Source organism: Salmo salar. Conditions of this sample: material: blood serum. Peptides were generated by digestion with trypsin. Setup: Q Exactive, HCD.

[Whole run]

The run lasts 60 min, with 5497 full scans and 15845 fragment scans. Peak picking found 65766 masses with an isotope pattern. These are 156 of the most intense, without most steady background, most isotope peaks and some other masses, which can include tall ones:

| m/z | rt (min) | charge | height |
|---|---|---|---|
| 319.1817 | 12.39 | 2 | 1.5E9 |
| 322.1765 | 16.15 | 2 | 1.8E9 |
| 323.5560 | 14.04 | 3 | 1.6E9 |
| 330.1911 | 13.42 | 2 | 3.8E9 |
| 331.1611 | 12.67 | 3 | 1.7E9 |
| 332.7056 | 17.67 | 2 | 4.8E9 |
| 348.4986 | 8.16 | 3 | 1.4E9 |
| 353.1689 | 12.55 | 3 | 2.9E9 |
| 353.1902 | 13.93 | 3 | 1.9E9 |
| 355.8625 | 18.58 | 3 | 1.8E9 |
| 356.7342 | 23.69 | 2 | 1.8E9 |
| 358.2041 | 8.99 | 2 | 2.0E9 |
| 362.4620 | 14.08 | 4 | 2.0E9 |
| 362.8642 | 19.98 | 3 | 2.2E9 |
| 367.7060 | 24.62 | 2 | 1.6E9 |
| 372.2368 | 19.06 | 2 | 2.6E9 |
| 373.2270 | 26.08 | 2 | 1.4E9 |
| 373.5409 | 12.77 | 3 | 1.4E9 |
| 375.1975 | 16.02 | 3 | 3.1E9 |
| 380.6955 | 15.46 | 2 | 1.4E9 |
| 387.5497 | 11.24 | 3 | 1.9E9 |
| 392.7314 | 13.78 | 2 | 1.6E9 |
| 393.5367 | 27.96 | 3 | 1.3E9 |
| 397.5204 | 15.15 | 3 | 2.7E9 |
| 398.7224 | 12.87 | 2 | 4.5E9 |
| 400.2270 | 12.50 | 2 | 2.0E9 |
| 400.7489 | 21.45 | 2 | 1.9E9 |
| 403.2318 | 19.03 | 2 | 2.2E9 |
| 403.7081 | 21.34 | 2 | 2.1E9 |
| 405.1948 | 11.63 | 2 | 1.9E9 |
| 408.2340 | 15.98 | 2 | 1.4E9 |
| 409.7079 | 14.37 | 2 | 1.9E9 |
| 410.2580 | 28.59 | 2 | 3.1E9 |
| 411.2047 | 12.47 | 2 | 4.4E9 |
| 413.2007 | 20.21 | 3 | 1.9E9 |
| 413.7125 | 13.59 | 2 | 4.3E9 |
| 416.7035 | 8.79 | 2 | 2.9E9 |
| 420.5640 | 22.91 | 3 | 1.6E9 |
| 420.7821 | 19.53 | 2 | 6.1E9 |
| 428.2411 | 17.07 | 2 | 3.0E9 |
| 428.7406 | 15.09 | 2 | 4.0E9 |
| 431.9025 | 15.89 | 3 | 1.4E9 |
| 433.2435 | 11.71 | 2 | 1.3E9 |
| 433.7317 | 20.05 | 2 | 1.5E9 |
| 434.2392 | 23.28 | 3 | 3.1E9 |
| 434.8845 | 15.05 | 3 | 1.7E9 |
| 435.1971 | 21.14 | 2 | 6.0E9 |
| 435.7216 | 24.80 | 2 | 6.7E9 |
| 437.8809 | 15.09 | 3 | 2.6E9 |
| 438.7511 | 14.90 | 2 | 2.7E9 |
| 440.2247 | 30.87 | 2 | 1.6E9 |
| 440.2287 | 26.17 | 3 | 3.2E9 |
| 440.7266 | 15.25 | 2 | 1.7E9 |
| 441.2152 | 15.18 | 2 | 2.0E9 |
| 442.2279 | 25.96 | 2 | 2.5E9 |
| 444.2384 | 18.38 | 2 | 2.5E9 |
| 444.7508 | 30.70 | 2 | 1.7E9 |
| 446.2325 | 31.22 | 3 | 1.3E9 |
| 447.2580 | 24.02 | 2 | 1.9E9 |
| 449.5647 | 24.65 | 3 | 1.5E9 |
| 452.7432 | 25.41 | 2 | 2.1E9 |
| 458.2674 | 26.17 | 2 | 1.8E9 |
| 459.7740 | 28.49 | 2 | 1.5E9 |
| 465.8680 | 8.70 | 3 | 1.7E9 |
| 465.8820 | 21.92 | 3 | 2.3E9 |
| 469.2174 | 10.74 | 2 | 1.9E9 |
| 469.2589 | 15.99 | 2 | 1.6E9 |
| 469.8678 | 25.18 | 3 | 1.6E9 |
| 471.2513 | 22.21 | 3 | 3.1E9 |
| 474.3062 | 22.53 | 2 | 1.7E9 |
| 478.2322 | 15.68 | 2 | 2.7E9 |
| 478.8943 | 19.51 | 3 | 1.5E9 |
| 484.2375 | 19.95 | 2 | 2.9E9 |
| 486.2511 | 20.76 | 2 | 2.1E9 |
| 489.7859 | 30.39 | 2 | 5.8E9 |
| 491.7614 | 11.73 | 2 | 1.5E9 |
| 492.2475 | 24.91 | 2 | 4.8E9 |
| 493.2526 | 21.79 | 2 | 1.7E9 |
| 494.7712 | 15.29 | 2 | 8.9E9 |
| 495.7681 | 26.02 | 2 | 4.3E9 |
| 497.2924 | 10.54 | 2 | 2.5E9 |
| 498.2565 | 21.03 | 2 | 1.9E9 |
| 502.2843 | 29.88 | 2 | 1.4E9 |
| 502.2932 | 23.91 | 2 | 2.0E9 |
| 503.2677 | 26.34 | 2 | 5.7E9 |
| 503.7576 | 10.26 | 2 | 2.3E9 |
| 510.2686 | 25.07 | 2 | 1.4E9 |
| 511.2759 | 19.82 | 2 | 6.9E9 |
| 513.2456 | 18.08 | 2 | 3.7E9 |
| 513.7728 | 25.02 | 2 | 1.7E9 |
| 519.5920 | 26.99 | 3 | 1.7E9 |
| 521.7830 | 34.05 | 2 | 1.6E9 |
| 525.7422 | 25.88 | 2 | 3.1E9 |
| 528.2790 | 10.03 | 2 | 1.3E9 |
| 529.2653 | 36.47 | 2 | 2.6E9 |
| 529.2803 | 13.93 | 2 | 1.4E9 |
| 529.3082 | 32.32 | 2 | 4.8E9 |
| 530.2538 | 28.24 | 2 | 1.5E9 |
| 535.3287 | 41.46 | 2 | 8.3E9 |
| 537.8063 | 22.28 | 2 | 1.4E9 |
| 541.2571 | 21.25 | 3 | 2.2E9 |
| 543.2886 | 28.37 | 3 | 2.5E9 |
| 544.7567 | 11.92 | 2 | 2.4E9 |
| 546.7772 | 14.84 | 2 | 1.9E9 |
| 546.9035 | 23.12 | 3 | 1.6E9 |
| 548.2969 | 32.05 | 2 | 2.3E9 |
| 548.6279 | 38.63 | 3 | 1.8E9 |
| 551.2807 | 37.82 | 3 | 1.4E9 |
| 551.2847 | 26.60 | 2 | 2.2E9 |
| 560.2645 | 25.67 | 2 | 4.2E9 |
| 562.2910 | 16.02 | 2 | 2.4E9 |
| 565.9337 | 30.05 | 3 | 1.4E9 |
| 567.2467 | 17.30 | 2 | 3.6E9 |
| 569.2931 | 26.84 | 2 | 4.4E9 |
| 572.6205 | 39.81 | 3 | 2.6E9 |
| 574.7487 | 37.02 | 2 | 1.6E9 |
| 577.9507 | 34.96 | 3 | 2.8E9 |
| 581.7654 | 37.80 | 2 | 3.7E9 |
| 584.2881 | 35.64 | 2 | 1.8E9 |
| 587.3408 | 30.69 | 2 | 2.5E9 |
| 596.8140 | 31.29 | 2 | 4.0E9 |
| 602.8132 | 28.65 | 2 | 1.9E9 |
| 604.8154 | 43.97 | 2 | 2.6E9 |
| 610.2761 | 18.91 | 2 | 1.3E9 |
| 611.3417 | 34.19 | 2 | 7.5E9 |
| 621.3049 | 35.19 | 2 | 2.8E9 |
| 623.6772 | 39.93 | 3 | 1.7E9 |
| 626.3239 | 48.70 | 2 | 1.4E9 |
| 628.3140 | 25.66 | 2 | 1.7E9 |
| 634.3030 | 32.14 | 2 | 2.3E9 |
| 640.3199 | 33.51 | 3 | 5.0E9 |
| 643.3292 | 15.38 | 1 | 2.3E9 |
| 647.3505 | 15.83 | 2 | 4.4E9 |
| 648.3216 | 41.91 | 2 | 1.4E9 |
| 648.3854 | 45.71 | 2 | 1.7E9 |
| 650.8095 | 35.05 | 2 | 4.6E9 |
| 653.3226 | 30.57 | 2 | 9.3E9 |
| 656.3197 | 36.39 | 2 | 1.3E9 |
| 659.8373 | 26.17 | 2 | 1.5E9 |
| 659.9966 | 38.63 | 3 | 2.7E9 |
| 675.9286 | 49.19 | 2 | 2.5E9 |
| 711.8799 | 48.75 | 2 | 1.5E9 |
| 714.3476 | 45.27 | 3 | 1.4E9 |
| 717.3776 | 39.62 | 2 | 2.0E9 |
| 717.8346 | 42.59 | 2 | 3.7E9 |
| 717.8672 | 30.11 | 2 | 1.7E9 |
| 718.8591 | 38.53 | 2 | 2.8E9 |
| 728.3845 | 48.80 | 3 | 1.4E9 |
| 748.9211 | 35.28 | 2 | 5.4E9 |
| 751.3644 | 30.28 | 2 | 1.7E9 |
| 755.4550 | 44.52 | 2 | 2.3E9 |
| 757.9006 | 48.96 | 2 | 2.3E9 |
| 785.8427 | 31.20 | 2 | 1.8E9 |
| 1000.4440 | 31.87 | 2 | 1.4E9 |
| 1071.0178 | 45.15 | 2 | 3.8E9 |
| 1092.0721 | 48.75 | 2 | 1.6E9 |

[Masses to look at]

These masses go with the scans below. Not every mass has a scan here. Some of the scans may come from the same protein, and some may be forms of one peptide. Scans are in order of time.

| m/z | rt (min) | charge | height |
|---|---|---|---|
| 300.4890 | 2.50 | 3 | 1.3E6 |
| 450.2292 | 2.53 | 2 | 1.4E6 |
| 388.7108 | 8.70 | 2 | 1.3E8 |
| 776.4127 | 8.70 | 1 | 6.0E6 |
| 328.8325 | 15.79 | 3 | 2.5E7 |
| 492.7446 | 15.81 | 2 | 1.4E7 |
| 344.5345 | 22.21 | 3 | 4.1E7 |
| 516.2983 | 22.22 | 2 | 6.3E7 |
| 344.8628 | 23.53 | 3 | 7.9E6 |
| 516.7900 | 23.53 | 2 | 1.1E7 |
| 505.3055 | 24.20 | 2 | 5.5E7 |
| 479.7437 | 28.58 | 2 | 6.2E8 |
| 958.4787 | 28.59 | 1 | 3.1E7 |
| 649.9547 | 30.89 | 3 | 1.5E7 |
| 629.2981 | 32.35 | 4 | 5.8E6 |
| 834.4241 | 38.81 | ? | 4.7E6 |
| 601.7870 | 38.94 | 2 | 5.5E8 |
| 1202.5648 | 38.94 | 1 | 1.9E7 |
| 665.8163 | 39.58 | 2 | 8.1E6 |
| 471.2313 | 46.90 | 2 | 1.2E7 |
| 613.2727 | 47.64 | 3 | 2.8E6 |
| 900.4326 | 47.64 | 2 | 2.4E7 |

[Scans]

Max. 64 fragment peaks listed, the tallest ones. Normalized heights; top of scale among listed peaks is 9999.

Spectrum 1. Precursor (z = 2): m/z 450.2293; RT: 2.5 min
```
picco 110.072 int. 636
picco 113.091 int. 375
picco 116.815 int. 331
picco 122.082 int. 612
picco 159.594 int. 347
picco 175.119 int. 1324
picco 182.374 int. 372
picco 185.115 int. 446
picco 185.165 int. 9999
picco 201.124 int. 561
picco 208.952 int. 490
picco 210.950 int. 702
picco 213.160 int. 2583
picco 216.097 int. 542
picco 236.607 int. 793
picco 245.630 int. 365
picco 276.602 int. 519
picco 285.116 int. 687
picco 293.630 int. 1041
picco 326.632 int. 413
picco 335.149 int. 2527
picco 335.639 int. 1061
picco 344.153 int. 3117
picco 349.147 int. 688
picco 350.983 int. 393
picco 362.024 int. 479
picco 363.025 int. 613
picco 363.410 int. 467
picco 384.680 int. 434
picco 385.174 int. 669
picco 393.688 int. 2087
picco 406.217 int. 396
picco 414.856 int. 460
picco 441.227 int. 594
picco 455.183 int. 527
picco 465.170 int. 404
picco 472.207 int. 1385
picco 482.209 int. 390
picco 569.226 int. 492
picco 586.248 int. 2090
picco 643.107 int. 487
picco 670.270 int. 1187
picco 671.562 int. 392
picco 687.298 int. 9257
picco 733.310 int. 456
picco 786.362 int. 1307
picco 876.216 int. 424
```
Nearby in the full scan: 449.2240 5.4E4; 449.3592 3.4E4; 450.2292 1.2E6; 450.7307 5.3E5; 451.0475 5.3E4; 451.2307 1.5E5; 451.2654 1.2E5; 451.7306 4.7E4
Leading candidate: LVTNHC(+57.02)R (0.99)
From: Prothrombin (LOC106561958, A0A1S3KUC3)
Peak assignments:
110.072 Imm-H
175.119 y1
185.165 a2
201.124 int. VT
213.160 b2
216.097 int. TN
285.116 y4-NH3 2+
293.630 y4 2+
335.149 y2
335.639 y5-NH3 2+
344.153 y5 2+
384.680 y6-H2O 2+
385.174 y6-NH3 2+
393.688 y6 2+
441.227 precursor-H2O 2+
455.183 y3-NH3
472.207 y3
569.226 y4-NH3
586.248 y4
670.270 y5-NH3
687.298 y5
786.362 y6

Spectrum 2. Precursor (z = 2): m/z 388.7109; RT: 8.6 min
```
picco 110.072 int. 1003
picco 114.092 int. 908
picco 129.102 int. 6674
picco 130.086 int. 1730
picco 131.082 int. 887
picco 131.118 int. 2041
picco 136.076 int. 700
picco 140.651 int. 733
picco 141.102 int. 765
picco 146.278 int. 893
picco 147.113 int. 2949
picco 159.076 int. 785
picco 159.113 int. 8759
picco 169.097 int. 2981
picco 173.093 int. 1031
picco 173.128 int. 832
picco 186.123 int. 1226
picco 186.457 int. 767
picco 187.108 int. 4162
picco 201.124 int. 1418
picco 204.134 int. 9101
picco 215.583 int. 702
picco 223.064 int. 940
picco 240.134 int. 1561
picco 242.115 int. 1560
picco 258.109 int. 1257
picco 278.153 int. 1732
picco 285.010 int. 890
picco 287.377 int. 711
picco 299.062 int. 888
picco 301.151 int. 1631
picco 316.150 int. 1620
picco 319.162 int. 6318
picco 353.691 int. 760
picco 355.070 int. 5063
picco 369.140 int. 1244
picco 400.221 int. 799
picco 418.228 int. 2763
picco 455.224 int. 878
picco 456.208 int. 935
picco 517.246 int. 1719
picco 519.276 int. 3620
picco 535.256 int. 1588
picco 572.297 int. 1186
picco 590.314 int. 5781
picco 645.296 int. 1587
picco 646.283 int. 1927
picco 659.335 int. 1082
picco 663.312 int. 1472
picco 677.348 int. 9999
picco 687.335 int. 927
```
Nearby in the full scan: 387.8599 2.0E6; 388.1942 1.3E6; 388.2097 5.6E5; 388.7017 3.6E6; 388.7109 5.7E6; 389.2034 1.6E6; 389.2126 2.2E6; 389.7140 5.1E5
Leading candidate: VSATVDGK (0.99)
From: Prothrombin (LOC106561958, A0A1S3KUC3)
Peak assignments:
129.102 y1-H2O
130.086 y1-NH3
131.082 int. SA-CO
147.113 y1
159.076 int. SA
159.113 a2
169.097 b2-H2O
173.093 int. AT
173.128 int. TV-CO
186.123 y2-H2O
187.108 b2
201.124 int. TV
204.134 y2
240.134 b3-H2O
301.151 y3-H2O
316.150 int. TVD
319.162 y3
400.221 y4-H2O
418.228 y4
519.276 y5
572.297 y6-H2O
590.314 y6
659.335 y7-H2O
677.348 y7

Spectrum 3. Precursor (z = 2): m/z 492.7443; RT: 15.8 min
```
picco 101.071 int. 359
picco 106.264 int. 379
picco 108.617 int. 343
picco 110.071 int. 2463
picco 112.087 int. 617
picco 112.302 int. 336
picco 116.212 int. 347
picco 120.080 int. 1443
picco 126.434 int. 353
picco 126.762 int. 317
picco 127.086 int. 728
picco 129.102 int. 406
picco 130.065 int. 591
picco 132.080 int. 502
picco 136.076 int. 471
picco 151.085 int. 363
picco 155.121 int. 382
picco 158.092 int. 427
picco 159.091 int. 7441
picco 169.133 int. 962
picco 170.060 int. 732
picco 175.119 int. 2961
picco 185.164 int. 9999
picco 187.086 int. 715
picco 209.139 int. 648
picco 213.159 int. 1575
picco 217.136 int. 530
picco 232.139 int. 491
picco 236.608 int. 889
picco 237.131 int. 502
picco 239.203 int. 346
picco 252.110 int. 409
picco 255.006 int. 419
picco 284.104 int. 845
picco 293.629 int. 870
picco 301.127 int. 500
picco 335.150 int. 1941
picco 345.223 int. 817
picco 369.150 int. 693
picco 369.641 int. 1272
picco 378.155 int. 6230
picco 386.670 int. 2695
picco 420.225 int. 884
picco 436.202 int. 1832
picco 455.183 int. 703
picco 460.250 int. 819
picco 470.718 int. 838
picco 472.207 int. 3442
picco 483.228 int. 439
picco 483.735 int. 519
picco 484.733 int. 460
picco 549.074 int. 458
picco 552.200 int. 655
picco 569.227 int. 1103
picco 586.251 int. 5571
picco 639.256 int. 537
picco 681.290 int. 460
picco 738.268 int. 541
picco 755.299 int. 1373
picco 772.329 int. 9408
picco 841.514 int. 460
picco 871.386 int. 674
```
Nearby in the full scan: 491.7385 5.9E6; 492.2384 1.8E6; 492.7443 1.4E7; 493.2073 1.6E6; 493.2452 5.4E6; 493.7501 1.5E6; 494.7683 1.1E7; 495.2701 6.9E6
Leading candidate: LVWNHC(+57.02)R (0.99)
From: a variant or close relative of Prothrombin (LOC106561958, A0A1S3KUC3)
Peak assignments:
110.071 Imm-H
112.087 Imm-R-NH3
158.092 y1-NH3
159.091 Imm-W
175.119 y1
185.164 a2
213.159 b2
252.110 int. NH
293.629 y4 2+
301.127 int. WN
335.150 y2
378.155 y5-NH3 2+
386.670 y5 2+
436.202 y6 2+
455.183 y3-NH3
472.207 y3
483.735 precursor-H2O 2+
569.227 y4-NH3
586.251 y4
755.299 y5-NH3
772.329 y5

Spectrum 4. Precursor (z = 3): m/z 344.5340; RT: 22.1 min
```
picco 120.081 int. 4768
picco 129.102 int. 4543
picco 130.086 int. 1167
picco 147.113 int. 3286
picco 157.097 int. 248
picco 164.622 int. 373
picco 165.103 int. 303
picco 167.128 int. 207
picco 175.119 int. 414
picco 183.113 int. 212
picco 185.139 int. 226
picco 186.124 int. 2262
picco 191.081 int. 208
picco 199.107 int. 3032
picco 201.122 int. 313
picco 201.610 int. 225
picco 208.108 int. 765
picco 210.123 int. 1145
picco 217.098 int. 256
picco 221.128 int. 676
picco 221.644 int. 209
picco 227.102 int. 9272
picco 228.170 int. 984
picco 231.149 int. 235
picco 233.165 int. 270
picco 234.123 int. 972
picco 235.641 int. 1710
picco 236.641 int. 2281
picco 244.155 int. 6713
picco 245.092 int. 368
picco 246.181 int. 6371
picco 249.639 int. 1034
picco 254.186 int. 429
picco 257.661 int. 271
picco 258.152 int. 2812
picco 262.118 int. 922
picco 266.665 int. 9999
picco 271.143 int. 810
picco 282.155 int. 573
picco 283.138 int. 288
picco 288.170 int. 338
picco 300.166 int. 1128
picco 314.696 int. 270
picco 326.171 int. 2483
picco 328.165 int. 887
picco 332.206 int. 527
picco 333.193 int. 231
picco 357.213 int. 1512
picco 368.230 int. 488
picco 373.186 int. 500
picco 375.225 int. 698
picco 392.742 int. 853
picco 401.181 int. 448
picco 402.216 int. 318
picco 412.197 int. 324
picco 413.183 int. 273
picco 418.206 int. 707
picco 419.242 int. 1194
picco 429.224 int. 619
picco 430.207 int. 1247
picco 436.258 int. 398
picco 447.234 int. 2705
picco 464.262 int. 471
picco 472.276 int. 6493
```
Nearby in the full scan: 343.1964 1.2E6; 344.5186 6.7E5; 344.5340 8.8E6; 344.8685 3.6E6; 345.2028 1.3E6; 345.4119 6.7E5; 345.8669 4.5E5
Leading candidate: GKNFIPEVK (0.99)
From: Prothrombin (LOC106561958, A0A1S3KUC3)
Peak assignments:
120.081 Imm-F
129.102 y1-H2O
130.086 y1-NH3
147.113 y1
186.124 b2
228.170 y2-H2O
236.641 y4 2+
246.181 y2
282.155 b3-H2O
283.138 b3-NH3
300.166 b3
326.171 int. PEV
357.213 y3-H2O
375.225 y3
419.242 a4
429.224 b4-H2O
430.207 b4-NH3
447.234 b4
472.276 y4

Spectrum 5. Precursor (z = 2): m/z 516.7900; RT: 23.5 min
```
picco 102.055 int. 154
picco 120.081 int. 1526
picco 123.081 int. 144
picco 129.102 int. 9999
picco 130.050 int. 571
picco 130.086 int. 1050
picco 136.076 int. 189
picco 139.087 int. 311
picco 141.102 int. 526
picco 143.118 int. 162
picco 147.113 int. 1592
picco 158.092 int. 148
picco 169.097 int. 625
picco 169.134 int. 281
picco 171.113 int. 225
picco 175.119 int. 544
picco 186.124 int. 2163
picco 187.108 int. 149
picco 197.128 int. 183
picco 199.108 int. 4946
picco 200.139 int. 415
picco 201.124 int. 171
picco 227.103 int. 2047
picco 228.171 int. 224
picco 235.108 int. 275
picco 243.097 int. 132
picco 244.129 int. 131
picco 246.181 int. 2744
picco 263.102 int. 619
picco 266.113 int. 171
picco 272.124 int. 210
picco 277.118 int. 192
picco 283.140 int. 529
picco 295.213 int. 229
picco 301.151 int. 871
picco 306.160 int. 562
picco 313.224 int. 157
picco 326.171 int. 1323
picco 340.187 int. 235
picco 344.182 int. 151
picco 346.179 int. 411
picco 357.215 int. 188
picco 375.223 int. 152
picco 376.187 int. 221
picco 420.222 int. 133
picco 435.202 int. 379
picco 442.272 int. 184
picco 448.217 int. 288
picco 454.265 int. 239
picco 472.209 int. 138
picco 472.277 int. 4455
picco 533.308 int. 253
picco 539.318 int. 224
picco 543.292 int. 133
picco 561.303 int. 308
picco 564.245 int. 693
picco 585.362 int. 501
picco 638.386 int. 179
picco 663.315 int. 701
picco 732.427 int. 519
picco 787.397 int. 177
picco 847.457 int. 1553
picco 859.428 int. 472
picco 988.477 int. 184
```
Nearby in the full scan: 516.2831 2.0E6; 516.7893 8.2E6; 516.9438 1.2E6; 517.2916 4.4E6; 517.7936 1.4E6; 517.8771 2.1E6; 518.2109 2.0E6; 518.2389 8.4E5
Leading candidate: GKDFIPEVK (0.99)
From: Prothrombin (LOC106561958, A0A1S3KUC3) (or a close relative)
Peak assignments:
102.055 Imm-E
120.081 Imm-F
129.102 y1-H2O
130.086 y1-NH3
147.113 y1
169.097 b2-NH3
186.124 b2
228.171 y2-H2O
246.181 y2
283.140 b3-H2O
301.151 b3
326.171 int. PEV
340.187 int. IPE
357.215 y3-H2O
375.223 y3
376.187 int. DFI
420.222 a4
448.217 b4
454.265 y4-H2O
472.277 y4
533.308 a5
543.292 b5-H2O
561.303 b5
585.362 y5
732.427 y6
787.397 b7
847.457 y7

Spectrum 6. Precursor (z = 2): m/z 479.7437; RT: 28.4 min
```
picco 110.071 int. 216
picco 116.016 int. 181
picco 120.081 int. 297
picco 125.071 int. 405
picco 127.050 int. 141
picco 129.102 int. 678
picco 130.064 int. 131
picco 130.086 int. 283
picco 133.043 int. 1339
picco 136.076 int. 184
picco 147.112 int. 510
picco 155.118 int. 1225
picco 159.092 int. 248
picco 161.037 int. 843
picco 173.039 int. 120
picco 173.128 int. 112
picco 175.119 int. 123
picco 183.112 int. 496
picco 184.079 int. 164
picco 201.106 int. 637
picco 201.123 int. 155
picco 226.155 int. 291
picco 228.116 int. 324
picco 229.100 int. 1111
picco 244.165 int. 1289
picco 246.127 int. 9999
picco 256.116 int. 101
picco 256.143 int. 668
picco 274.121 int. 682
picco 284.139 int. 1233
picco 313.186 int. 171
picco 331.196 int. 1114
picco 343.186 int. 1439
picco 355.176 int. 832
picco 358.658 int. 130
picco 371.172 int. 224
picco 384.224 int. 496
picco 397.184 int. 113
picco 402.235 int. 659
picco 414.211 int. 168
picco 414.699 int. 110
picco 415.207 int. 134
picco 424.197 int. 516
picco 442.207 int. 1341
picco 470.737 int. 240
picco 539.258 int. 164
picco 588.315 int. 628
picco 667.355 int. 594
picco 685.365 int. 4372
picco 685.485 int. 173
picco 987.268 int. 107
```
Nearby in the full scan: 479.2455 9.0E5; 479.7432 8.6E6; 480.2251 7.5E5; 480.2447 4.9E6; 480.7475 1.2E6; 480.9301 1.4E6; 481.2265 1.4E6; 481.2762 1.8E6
Leading candidate: C(+57.02)LPWASPK (0.99)
From: Prothrombin (LOC106561958, A0A1S3KUC3)
Peak assignments:
129.102 y1-H2O
130.086 y1-NH3
133.043 a1
147.112 y1
159.092 Imm-W
226.155 y2-H2O
244.165 y2
246.127 a2
256.143 int. PW-CO
274.121 b2
284.139 int. PW
313.186 y3-H2O
331.196 y3
343.186 y6 2+
355.176 int. PWA
371.172 b3
384.224 y4-H2O
402.235 y4
442.207 int. PWAS
470.737 precursor-H2O 2+
539.258 int. PWASP
588.315 y5
667.355 y6-H2O
685.365 y6

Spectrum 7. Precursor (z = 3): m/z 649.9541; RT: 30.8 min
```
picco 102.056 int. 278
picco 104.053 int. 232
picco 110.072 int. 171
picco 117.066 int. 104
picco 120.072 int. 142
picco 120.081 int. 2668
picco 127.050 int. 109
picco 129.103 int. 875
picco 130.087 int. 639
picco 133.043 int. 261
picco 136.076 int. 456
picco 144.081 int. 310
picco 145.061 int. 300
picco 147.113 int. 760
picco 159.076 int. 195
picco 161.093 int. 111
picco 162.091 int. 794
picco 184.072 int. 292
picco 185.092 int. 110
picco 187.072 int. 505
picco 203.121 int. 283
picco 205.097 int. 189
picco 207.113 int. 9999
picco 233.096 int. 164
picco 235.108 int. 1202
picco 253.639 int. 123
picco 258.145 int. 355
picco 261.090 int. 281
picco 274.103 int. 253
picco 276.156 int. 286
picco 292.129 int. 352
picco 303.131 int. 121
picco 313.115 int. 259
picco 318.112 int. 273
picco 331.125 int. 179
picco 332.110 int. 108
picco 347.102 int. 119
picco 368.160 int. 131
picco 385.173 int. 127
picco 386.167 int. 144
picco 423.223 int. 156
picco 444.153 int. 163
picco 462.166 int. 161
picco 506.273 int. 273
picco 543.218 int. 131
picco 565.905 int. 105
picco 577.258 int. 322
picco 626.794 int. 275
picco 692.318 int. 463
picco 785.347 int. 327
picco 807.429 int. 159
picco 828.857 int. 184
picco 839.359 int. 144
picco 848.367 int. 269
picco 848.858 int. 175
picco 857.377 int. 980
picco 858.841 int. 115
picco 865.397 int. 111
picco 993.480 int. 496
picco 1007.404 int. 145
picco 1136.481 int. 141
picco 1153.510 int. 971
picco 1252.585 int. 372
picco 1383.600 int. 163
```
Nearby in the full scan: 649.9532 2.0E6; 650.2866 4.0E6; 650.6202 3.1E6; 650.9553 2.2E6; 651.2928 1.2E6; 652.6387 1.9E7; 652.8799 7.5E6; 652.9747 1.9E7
Leading candidate: SFGSGEMVC(+57.02)GERPMFEK (0.99)
From: a variant or close relative of Prothrombin (LOC106561958, A0A1S3KUC3)
Peak assignments:
102.056 Imm-E
104.053 Imm-M
117.066 int. GS-CO
120.081 Imm-F
127.050 int. GS-H2O
129.103 y1-H2O
130.087 y1-NH3
133.043 Imm-C(cam)
145.061 int. GS
147.113 y1
159.076 int. GE-CO
187.072 int. GE
205.097 int. FG
207.113 a2
233.096 int. EM-CO
235.108 b2
258.145 y2-H2O
261.090 int. EM
274.103 int. SGE
276.156 y2
292.129 b3
318.112 int. GEM
331.125 int. GSGE
347.102 int. C(+57.02)GE
423.223 y3
577.258 y9 2+
626.794 y10 2+
692.318 y11 2+
785.347 y13 2+
807.429 y6
828.857 y14 2+
848.367 y15-H2O 2+
848.858 y15-NH3 2+
857.377 y15 2+
993.480 y8
1136.481 y9-NH3
1153.510 y9
1252.585 y10

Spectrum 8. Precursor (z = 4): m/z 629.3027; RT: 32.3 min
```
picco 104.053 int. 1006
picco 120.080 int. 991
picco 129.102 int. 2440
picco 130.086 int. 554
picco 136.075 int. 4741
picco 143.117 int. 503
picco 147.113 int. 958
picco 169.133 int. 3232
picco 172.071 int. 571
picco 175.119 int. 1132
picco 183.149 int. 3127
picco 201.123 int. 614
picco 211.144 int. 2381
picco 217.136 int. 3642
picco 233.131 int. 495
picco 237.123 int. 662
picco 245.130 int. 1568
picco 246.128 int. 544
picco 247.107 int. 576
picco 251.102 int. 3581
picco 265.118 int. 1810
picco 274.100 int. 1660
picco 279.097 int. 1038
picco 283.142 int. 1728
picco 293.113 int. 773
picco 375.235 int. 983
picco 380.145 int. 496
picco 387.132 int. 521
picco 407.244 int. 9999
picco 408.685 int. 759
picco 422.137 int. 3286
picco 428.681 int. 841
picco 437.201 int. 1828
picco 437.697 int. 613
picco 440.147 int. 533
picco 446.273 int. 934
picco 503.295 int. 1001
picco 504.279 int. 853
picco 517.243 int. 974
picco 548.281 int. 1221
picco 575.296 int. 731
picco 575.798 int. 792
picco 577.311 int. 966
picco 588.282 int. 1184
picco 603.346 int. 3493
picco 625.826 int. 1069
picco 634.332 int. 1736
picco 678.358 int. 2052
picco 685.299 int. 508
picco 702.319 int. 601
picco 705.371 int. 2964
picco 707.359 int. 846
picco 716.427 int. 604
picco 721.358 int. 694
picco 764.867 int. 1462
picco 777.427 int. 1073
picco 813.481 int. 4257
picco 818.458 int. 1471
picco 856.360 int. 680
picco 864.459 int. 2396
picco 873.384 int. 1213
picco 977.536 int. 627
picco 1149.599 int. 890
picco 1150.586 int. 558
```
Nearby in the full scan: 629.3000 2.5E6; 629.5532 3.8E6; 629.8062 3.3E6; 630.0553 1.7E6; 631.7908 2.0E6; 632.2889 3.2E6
Leading candidate: KDC(+57.02)LANNGLDYTGDLSVTMNGKK (0.99)
From: Prothrombin (LOC106561958, A0A1S3KUC3)
Peak assignments:
104.053 Imm-M
129.102 y1-H2O
130.086 y1-NH3
136.075 Imm-Y
147.113 y1
274.100 int. TGD
380.145 int. DYT
387.132 b3-NH3
408.685 b7 2+
428.681 b8-NH3 2+
437.201 b8 2+
446.273 y4
517.243 b4
575.296 y11 2+
575.798 y11 2+ isotope
577.311 y5
588.282 b5
625.826 y12 2+
678.358 y6
685.299 b6-NH3
702.319 b6
707.359 y13 2+
764.867 y14 2+
777.427 y7
856.360 b8-NH3
864.459 y8
873.384 b8
977.536 y9
1149.599 y11

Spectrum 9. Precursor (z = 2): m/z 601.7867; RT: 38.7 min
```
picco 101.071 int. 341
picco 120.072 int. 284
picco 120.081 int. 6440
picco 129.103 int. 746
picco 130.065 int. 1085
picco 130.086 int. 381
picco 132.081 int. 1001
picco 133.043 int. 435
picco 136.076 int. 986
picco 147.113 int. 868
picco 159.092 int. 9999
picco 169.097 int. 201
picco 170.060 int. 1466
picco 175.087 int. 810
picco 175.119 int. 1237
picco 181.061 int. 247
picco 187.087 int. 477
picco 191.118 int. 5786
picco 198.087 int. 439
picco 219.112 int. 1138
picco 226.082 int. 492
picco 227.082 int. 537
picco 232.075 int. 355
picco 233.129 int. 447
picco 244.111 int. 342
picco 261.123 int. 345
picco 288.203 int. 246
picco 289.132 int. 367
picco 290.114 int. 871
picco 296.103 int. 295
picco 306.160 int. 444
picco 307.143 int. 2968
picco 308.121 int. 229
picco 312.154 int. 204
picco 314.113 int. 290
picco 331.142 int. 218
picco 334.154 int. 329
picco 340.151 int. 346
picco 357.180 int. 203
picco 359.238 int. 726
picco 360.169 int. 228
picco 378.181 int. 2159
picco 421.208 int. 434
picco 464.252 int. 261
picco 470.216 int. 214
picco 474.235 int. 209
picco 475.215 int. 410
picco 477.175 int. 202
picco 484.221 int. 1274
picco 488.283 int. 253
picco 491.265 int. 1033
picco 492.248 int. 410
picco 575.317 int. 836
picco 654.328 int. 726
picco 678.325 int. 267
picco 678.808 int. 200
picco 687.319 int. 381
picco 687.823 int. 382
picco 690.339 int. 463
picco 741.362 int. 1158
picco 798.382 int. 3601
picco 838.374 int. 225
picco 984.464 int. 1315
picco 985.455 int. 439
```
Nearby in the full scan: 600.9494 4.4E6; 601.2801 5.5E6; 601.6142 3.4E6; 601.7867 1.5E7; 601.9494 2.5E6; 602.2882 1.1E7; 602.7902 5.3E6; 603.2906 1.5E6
Leading candidate: AFWGSYLAC(+57.02)K (0.99)
From: Prothrombin (LOC106561958, A0A1S3KUC3)
Peak assignments:
120.081 Imm-F
129.103 y1-H2O
130.086 y1-NH3
133.043 Imm-C(cam)
136.076 Imm-Y
147.113 y1
159.092 Imm-W
191.118 a2
219.112 b2
232.075 int. AC(+57.02)
289.132 y2-H2O
290.114 y2-NH3
306.160 int. FW-CO
307.143 y2
308.121 int. GSY
331.142 int. WGS
334.154 int. FW
360.169 y3-H2O
378.181 y3
421.208 int. GSYL
474.235 y4-NH3
484.221 y8-NH3 2+
491.265 y4
654.328 y5
741.362 y6
798.382 y7
984.464 y8

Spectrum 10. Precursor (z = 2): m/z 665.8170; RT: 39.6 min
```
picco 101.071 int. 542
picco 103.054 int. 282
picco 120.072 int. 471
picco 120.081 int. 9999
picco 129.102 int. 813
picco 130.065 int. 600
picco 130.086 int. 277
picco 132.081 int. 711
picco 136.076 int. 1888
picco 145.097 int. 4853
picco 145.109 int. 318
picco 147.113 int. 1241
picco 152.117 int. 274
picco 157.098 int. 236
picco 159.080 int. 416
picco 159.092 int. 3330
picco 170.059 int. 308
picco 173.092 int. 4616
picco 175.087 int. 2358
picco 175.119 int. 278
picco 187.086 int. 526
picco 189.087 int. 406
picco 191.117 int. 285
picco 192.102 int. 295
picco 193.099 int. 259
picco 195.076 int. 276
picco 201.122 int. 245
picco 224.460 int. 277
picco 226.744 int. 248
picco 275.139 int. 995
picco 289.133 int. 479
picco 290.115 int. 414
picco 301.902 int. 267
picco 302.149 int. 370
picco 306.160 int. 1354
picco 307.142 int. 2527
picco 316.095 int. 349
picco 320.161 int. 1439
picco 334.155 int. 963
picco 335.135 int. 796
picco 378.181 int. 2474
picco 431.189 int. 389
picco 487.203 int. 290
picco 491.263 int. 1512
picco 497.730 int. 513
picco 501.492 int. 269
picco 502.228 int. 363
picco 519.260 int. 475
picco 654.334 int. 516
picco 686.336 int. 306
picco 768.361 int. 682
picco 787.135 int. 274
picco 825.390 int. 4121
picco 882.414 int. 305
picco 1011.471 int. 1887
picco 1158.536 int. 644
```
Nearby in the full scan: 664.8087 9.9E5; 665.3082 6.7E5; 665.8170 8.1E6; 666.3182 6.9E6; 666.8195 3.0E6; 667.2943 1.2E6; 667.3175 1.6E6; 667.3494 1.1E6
Leading candidate: TAFWGNYLAC(+57.02)K (0.99)
From: a variant or close relative of Prothrombin (LOC106561958, A0A1S3KUC3)
Peak assignments:
120.081 Imm-F
129.102 y1-H2O
130.086 y1-NH3
136.076 Imm-Y
145.097 a2
147.113 y1
159.092 Imm-W
173.092 b2
289.133 y2-H2O
290.115 y2-NH3
302.149 b3-H2O
306.160 int. FW-CO
307.142 y2
320.161 b3
334.155 int. FW
335.135 int. GNY
378.181 y3
491.263 y4
497.730 y8-NH3 2+
654.334 y5
768.361 y6
825.390 y7
1011.471 y8
1158.536 y9

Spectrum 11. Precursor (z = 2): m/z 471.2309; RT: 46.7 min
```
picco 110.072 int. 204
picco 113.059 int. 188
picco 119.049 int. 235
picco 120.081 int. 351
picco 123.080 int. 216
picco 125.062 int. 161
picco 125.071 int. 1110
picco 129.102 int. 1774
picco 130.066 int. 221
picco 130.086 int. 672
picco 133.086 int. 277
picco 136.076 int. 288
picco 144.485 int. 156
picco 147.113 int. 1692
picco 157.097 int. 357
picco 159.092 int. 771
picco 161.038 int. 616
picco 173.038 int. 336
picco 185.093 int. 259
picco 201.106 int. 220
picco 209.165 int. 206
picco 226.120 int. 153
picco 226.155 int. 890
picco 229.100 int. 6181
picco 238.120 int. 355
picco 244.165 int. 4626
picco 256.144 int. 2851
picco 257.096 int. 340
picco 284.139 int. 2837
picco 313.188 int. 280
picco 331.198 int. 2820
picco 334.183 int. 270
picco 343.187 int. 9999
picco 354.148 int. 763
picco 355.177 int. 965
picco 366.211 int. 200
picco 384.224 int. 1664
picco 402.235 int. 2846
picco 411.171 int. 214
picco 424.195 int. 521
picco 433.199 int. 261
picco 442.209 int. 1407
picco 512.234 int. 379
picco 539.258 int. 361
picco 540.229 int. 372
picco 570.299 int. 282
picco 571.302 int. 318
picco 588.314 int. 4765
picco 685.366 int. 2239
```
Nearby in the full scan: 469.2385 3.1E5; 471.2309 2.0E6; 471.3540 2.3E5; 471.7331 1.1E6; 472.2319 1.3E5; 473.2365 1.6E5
Against scan 6, this peptide measures about 17.03 Da lighter. Recurring here: scan 6's y1, y2, y3, y4, y5, y6 and y6 2+. Shifted by that mass: scan 6's b2 to 257.096, b3 to 354.148.
Leading candidate: C(+39.99)LPWASPK (0.75)
From: Prothrombin (LOC106561958, A0A1S3KUC3), if the peptide is right
Peak assignments:
129.102 y1-H2O
130.086 y1-NH3
147.113 y1
157.097 int. SP-CO
159.092 Imm-W
185.093 int. SP
226.155 y2-H2O
229.100 a2
244.165 y2
256.144 int. PW-CO
257.096 b2
284.139 int. PW
313.188 y3-H2O
331.198 y3
334.183 y6-H2O 2+
343.187 y6 2+
354.148 b3
355.177 int. PWA
384.224 y4-H2O
402.235 y4
442.209 int. PWAS
512.234 a4
539.258 int. PWASP
540.229 b4
570.299 y5-H2O
588.314 y5
685.366 y6

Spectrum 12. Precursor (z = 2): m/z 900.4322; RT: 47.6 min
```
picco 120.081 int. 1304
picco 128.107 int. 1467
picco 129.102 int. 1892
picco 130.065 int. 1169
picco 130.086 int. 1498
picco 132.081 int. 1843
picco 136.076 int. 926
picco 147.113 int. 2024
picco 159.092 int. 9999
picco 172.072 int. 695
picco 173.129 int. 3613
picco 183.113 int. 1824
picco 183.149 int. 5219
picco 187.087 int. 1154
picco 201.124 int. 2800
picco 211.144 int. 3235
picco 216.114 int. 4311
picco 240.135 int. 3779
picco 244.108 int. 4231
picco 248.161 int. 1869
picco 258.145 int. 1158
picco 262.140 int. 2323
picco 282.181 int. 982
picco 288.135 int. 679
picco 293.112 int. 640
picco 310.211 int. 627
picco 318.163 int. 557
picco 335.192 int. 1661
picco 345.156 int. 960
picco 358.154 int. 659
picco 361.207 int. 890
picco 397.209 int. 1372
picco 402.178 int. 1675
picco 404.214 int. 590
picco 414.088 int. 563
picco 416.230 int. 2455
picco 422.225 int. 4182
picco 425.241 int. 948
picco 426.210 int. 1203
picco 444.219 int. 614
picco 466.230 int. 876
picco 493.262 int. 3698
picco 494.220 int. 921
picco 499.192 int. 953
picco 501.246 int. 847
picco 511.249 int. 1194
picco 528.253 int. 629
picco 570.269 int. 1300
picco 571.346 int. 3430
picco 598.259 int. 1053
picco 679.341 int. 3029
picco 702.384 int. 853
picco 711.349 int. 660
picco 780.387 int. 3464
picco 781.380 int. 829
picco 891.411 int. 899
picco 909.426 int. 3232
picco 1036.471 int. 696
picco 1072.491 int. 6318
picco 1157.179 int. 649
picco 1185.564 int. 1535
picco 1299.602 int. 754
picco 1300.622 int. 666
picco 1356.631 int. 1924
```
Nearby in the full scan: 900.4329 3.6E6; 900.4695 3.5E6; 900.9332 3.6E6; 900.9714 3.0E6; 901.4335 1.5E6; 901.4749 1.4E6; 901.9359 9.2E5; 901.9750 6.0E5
Leading candidate: VTGWGNLYETWASSTK (0.99)
From: a variant or close relative of Prothrombin (LOC106561958, A0A1S3KUC3)
Peak assignments:
129.102 y1-H2O
130.086 y1-NH3
136.076 Imm-Y
147.113 y1
159.092 Imm-W
172.072 int. GN
173.129 a2
183.113 b2-H2O
201.124 b2
216.114 int. GW-CO
240.135 b3-H2O
244.108 int. GW
248.161 y2
258.145 b3
288.135 int. TW
293.112 int. YE
318.163 y3-NH3
335.192 y3
345.156 int. TGW
358.154 int. WGN
402.178 int. TGWG
404.214 y4-H2O
416.230 a4
422.225 y4
426.210 b4-H2O
444.219 b4
493.262 y5
501.246 b5
598.259 b6-NH3
679.341 y6
711.349 b7-NH3
780.387 y7
909.426 y8
1072.491 y9
1185.564 y10
1356.631 y12

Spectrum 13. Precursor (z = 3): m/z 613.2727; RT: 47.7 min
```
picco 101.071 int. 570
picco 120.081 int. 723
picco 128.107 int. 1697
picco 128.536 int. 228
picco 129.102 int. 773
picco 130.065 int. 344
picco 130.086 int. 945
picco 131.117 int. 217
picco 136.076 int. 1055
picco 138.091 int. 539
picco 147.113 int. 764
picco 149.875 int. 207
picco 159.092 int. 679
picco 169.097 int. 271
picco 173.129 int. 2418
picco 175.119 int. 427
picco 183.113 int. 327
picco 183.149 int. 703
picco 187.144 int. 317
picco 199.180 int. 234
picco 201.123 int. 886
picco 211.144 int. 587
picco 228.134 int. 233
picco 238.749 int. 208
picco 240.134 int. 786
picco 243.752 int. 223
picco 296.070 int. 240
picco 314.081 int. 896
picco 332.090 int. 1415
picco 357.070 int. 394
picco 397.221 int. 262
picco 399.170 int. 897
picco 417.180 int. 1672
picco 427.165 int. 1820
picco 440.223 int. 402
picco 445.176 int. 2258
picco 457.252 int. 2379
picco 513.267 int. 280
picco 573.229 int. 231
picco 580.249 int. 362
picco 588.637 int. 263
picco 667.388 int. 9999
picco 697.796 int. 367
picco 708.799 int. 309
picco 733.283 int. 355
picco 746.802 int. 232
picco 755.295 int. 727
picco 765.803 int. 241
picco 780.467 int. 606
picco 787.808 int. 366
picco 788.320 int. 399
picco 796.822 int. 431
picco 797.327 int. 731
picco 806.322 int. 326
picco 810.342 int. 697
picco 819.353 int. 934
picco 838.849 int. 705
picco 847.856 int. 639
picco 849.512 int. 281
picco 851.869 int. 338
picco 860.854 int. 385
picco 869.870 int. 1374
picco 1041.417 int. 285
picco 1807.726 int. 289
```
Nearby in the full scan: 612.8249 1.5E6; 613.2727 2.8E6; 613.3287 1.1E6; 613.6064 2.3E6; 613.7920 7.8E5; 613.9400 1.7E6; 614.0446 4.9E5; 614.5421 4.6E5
Leading candidate: VTGWGNLYETWASSTK, carrying a calcium ion in place of two protons (+37.947 Da) at an undetermined site (0.40)
From: a variant or close relative of Prothrombin (LOC106561958, A0A1S3KUC3), if the peptide is right
Peak assignments:
129.102 y1-H2O
130.086 y1-NH3
136.076 Imm-Y
147.113 y1
159.092 y3-H2O 2+
173.129 a2
183.113 b2-H2O
201.123 b2
240.134 b3-H2O
580.249 y15 3+
697.796 y12 2+
810.342 y14-H2O 2+
819.353 y14 2+
860.854 y15-H2O 2+
869.870 y15 2+

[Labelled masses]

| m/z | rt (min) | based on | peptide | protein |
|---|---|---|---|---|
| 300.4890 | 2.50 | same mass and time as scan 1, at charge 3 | LVTNHC(+57.02)R | Prothrombin (A0A1S3KUC3) |
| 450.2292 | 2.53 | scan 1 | LVTNHC(+57.02)R | Prothrombin (A0A1S3KUC3) |
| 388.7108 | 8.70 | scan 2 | VSATVDGK | Prothrombin (A0A1S3KUC3) |
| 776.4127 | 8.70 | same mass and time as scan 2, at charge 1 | VSATVDGK | Prothrombin (A0A1S3KUC3) |
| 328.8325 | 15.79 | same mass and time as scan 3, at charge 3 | LVWNHC(+57.02)R | a variant or close relative of Prothrombin (A0A1S3KUC3) |
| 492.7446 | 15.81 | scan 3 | LVWNHC(+57.02)R | a variant or close relative of Prothrombin (A0A1S3KUC3) |
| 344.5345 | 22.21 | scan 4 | GKNFIPEVK | Prothrombin (A0A1S3KUC3) |
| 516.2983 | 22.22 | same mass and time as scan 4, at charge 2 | GKNFIPEVK | Prothrombin (A0A1S3KUC3) |
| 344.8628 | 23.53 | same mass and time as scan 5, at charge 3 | GKDFIPEVK | Prothrombin (A0A1S3KUC3) (or a close relative) |
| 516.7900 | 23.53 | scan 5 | GKDFIPEVK | Prothrombin (A0A1S3KUC3) (or a close relative) |
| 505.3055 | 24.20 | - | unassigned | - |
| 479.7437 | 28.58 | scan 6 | C(+57.02)LPWASPK | Prothrombin (A0A1S3KUC3) |
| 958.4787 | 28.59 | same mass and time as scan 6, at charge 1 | C(+57.02)LPWASPK | Prothrombin (A0A1S3KUC3) |
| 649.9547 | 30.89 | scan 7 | SFGSGEMVC(+57.02)GERPMFEK | a variant or close relative of Prothrombin (A0A1S3KUC3) |
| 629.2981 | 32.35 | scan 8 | KDC(+57.02)LANNGLDYTGDLSVTMNGKK | Prothrombin (A0A1S3KUC3) |
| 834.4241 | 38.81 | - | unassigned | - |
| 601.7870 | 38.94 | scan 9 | AFWGSYLAC(+57.02)K | Prothrombin (A0A1S3KUC3) |
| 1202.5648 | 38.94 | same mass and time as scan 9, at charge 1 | AFWGSYLAC(+57.02)K | Prothrombin (A0A1S3KUC3) |
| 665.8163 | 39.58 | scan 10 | TAFWGNYLAC(+57.02)K | a variant or close relative of Prothrombin (A0A1S3KUC3) |
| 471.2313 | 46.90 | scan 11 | C(+39.99)LPWASPK (uncertain) | Prothrombin (A0A1S3KUC3), if the peptide is right |
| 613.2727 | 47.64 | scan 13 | VTGWGNLYETWASSTK, carrying a calcium ion in place of two protons (+37.947 Da) at an undetermined site (only a guess) | a variant or close relative of Prothrombin (A0A1S3KUC3), if the peptide is right |
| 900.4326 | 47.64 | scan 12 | VTGWGNLYETWASSTK | a variant or close relative of Prothrombin (A0A1S3KUC3) |

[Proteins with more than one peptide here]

- Scans 1, 2, 3, 4, 5, 6, 7, 8, 9, 10 and 12: 11 peptides of Prothrombin (LOC106561958, A0A1S3KUC3) or of its close relatives. Scans 11 and 13 may belong here too.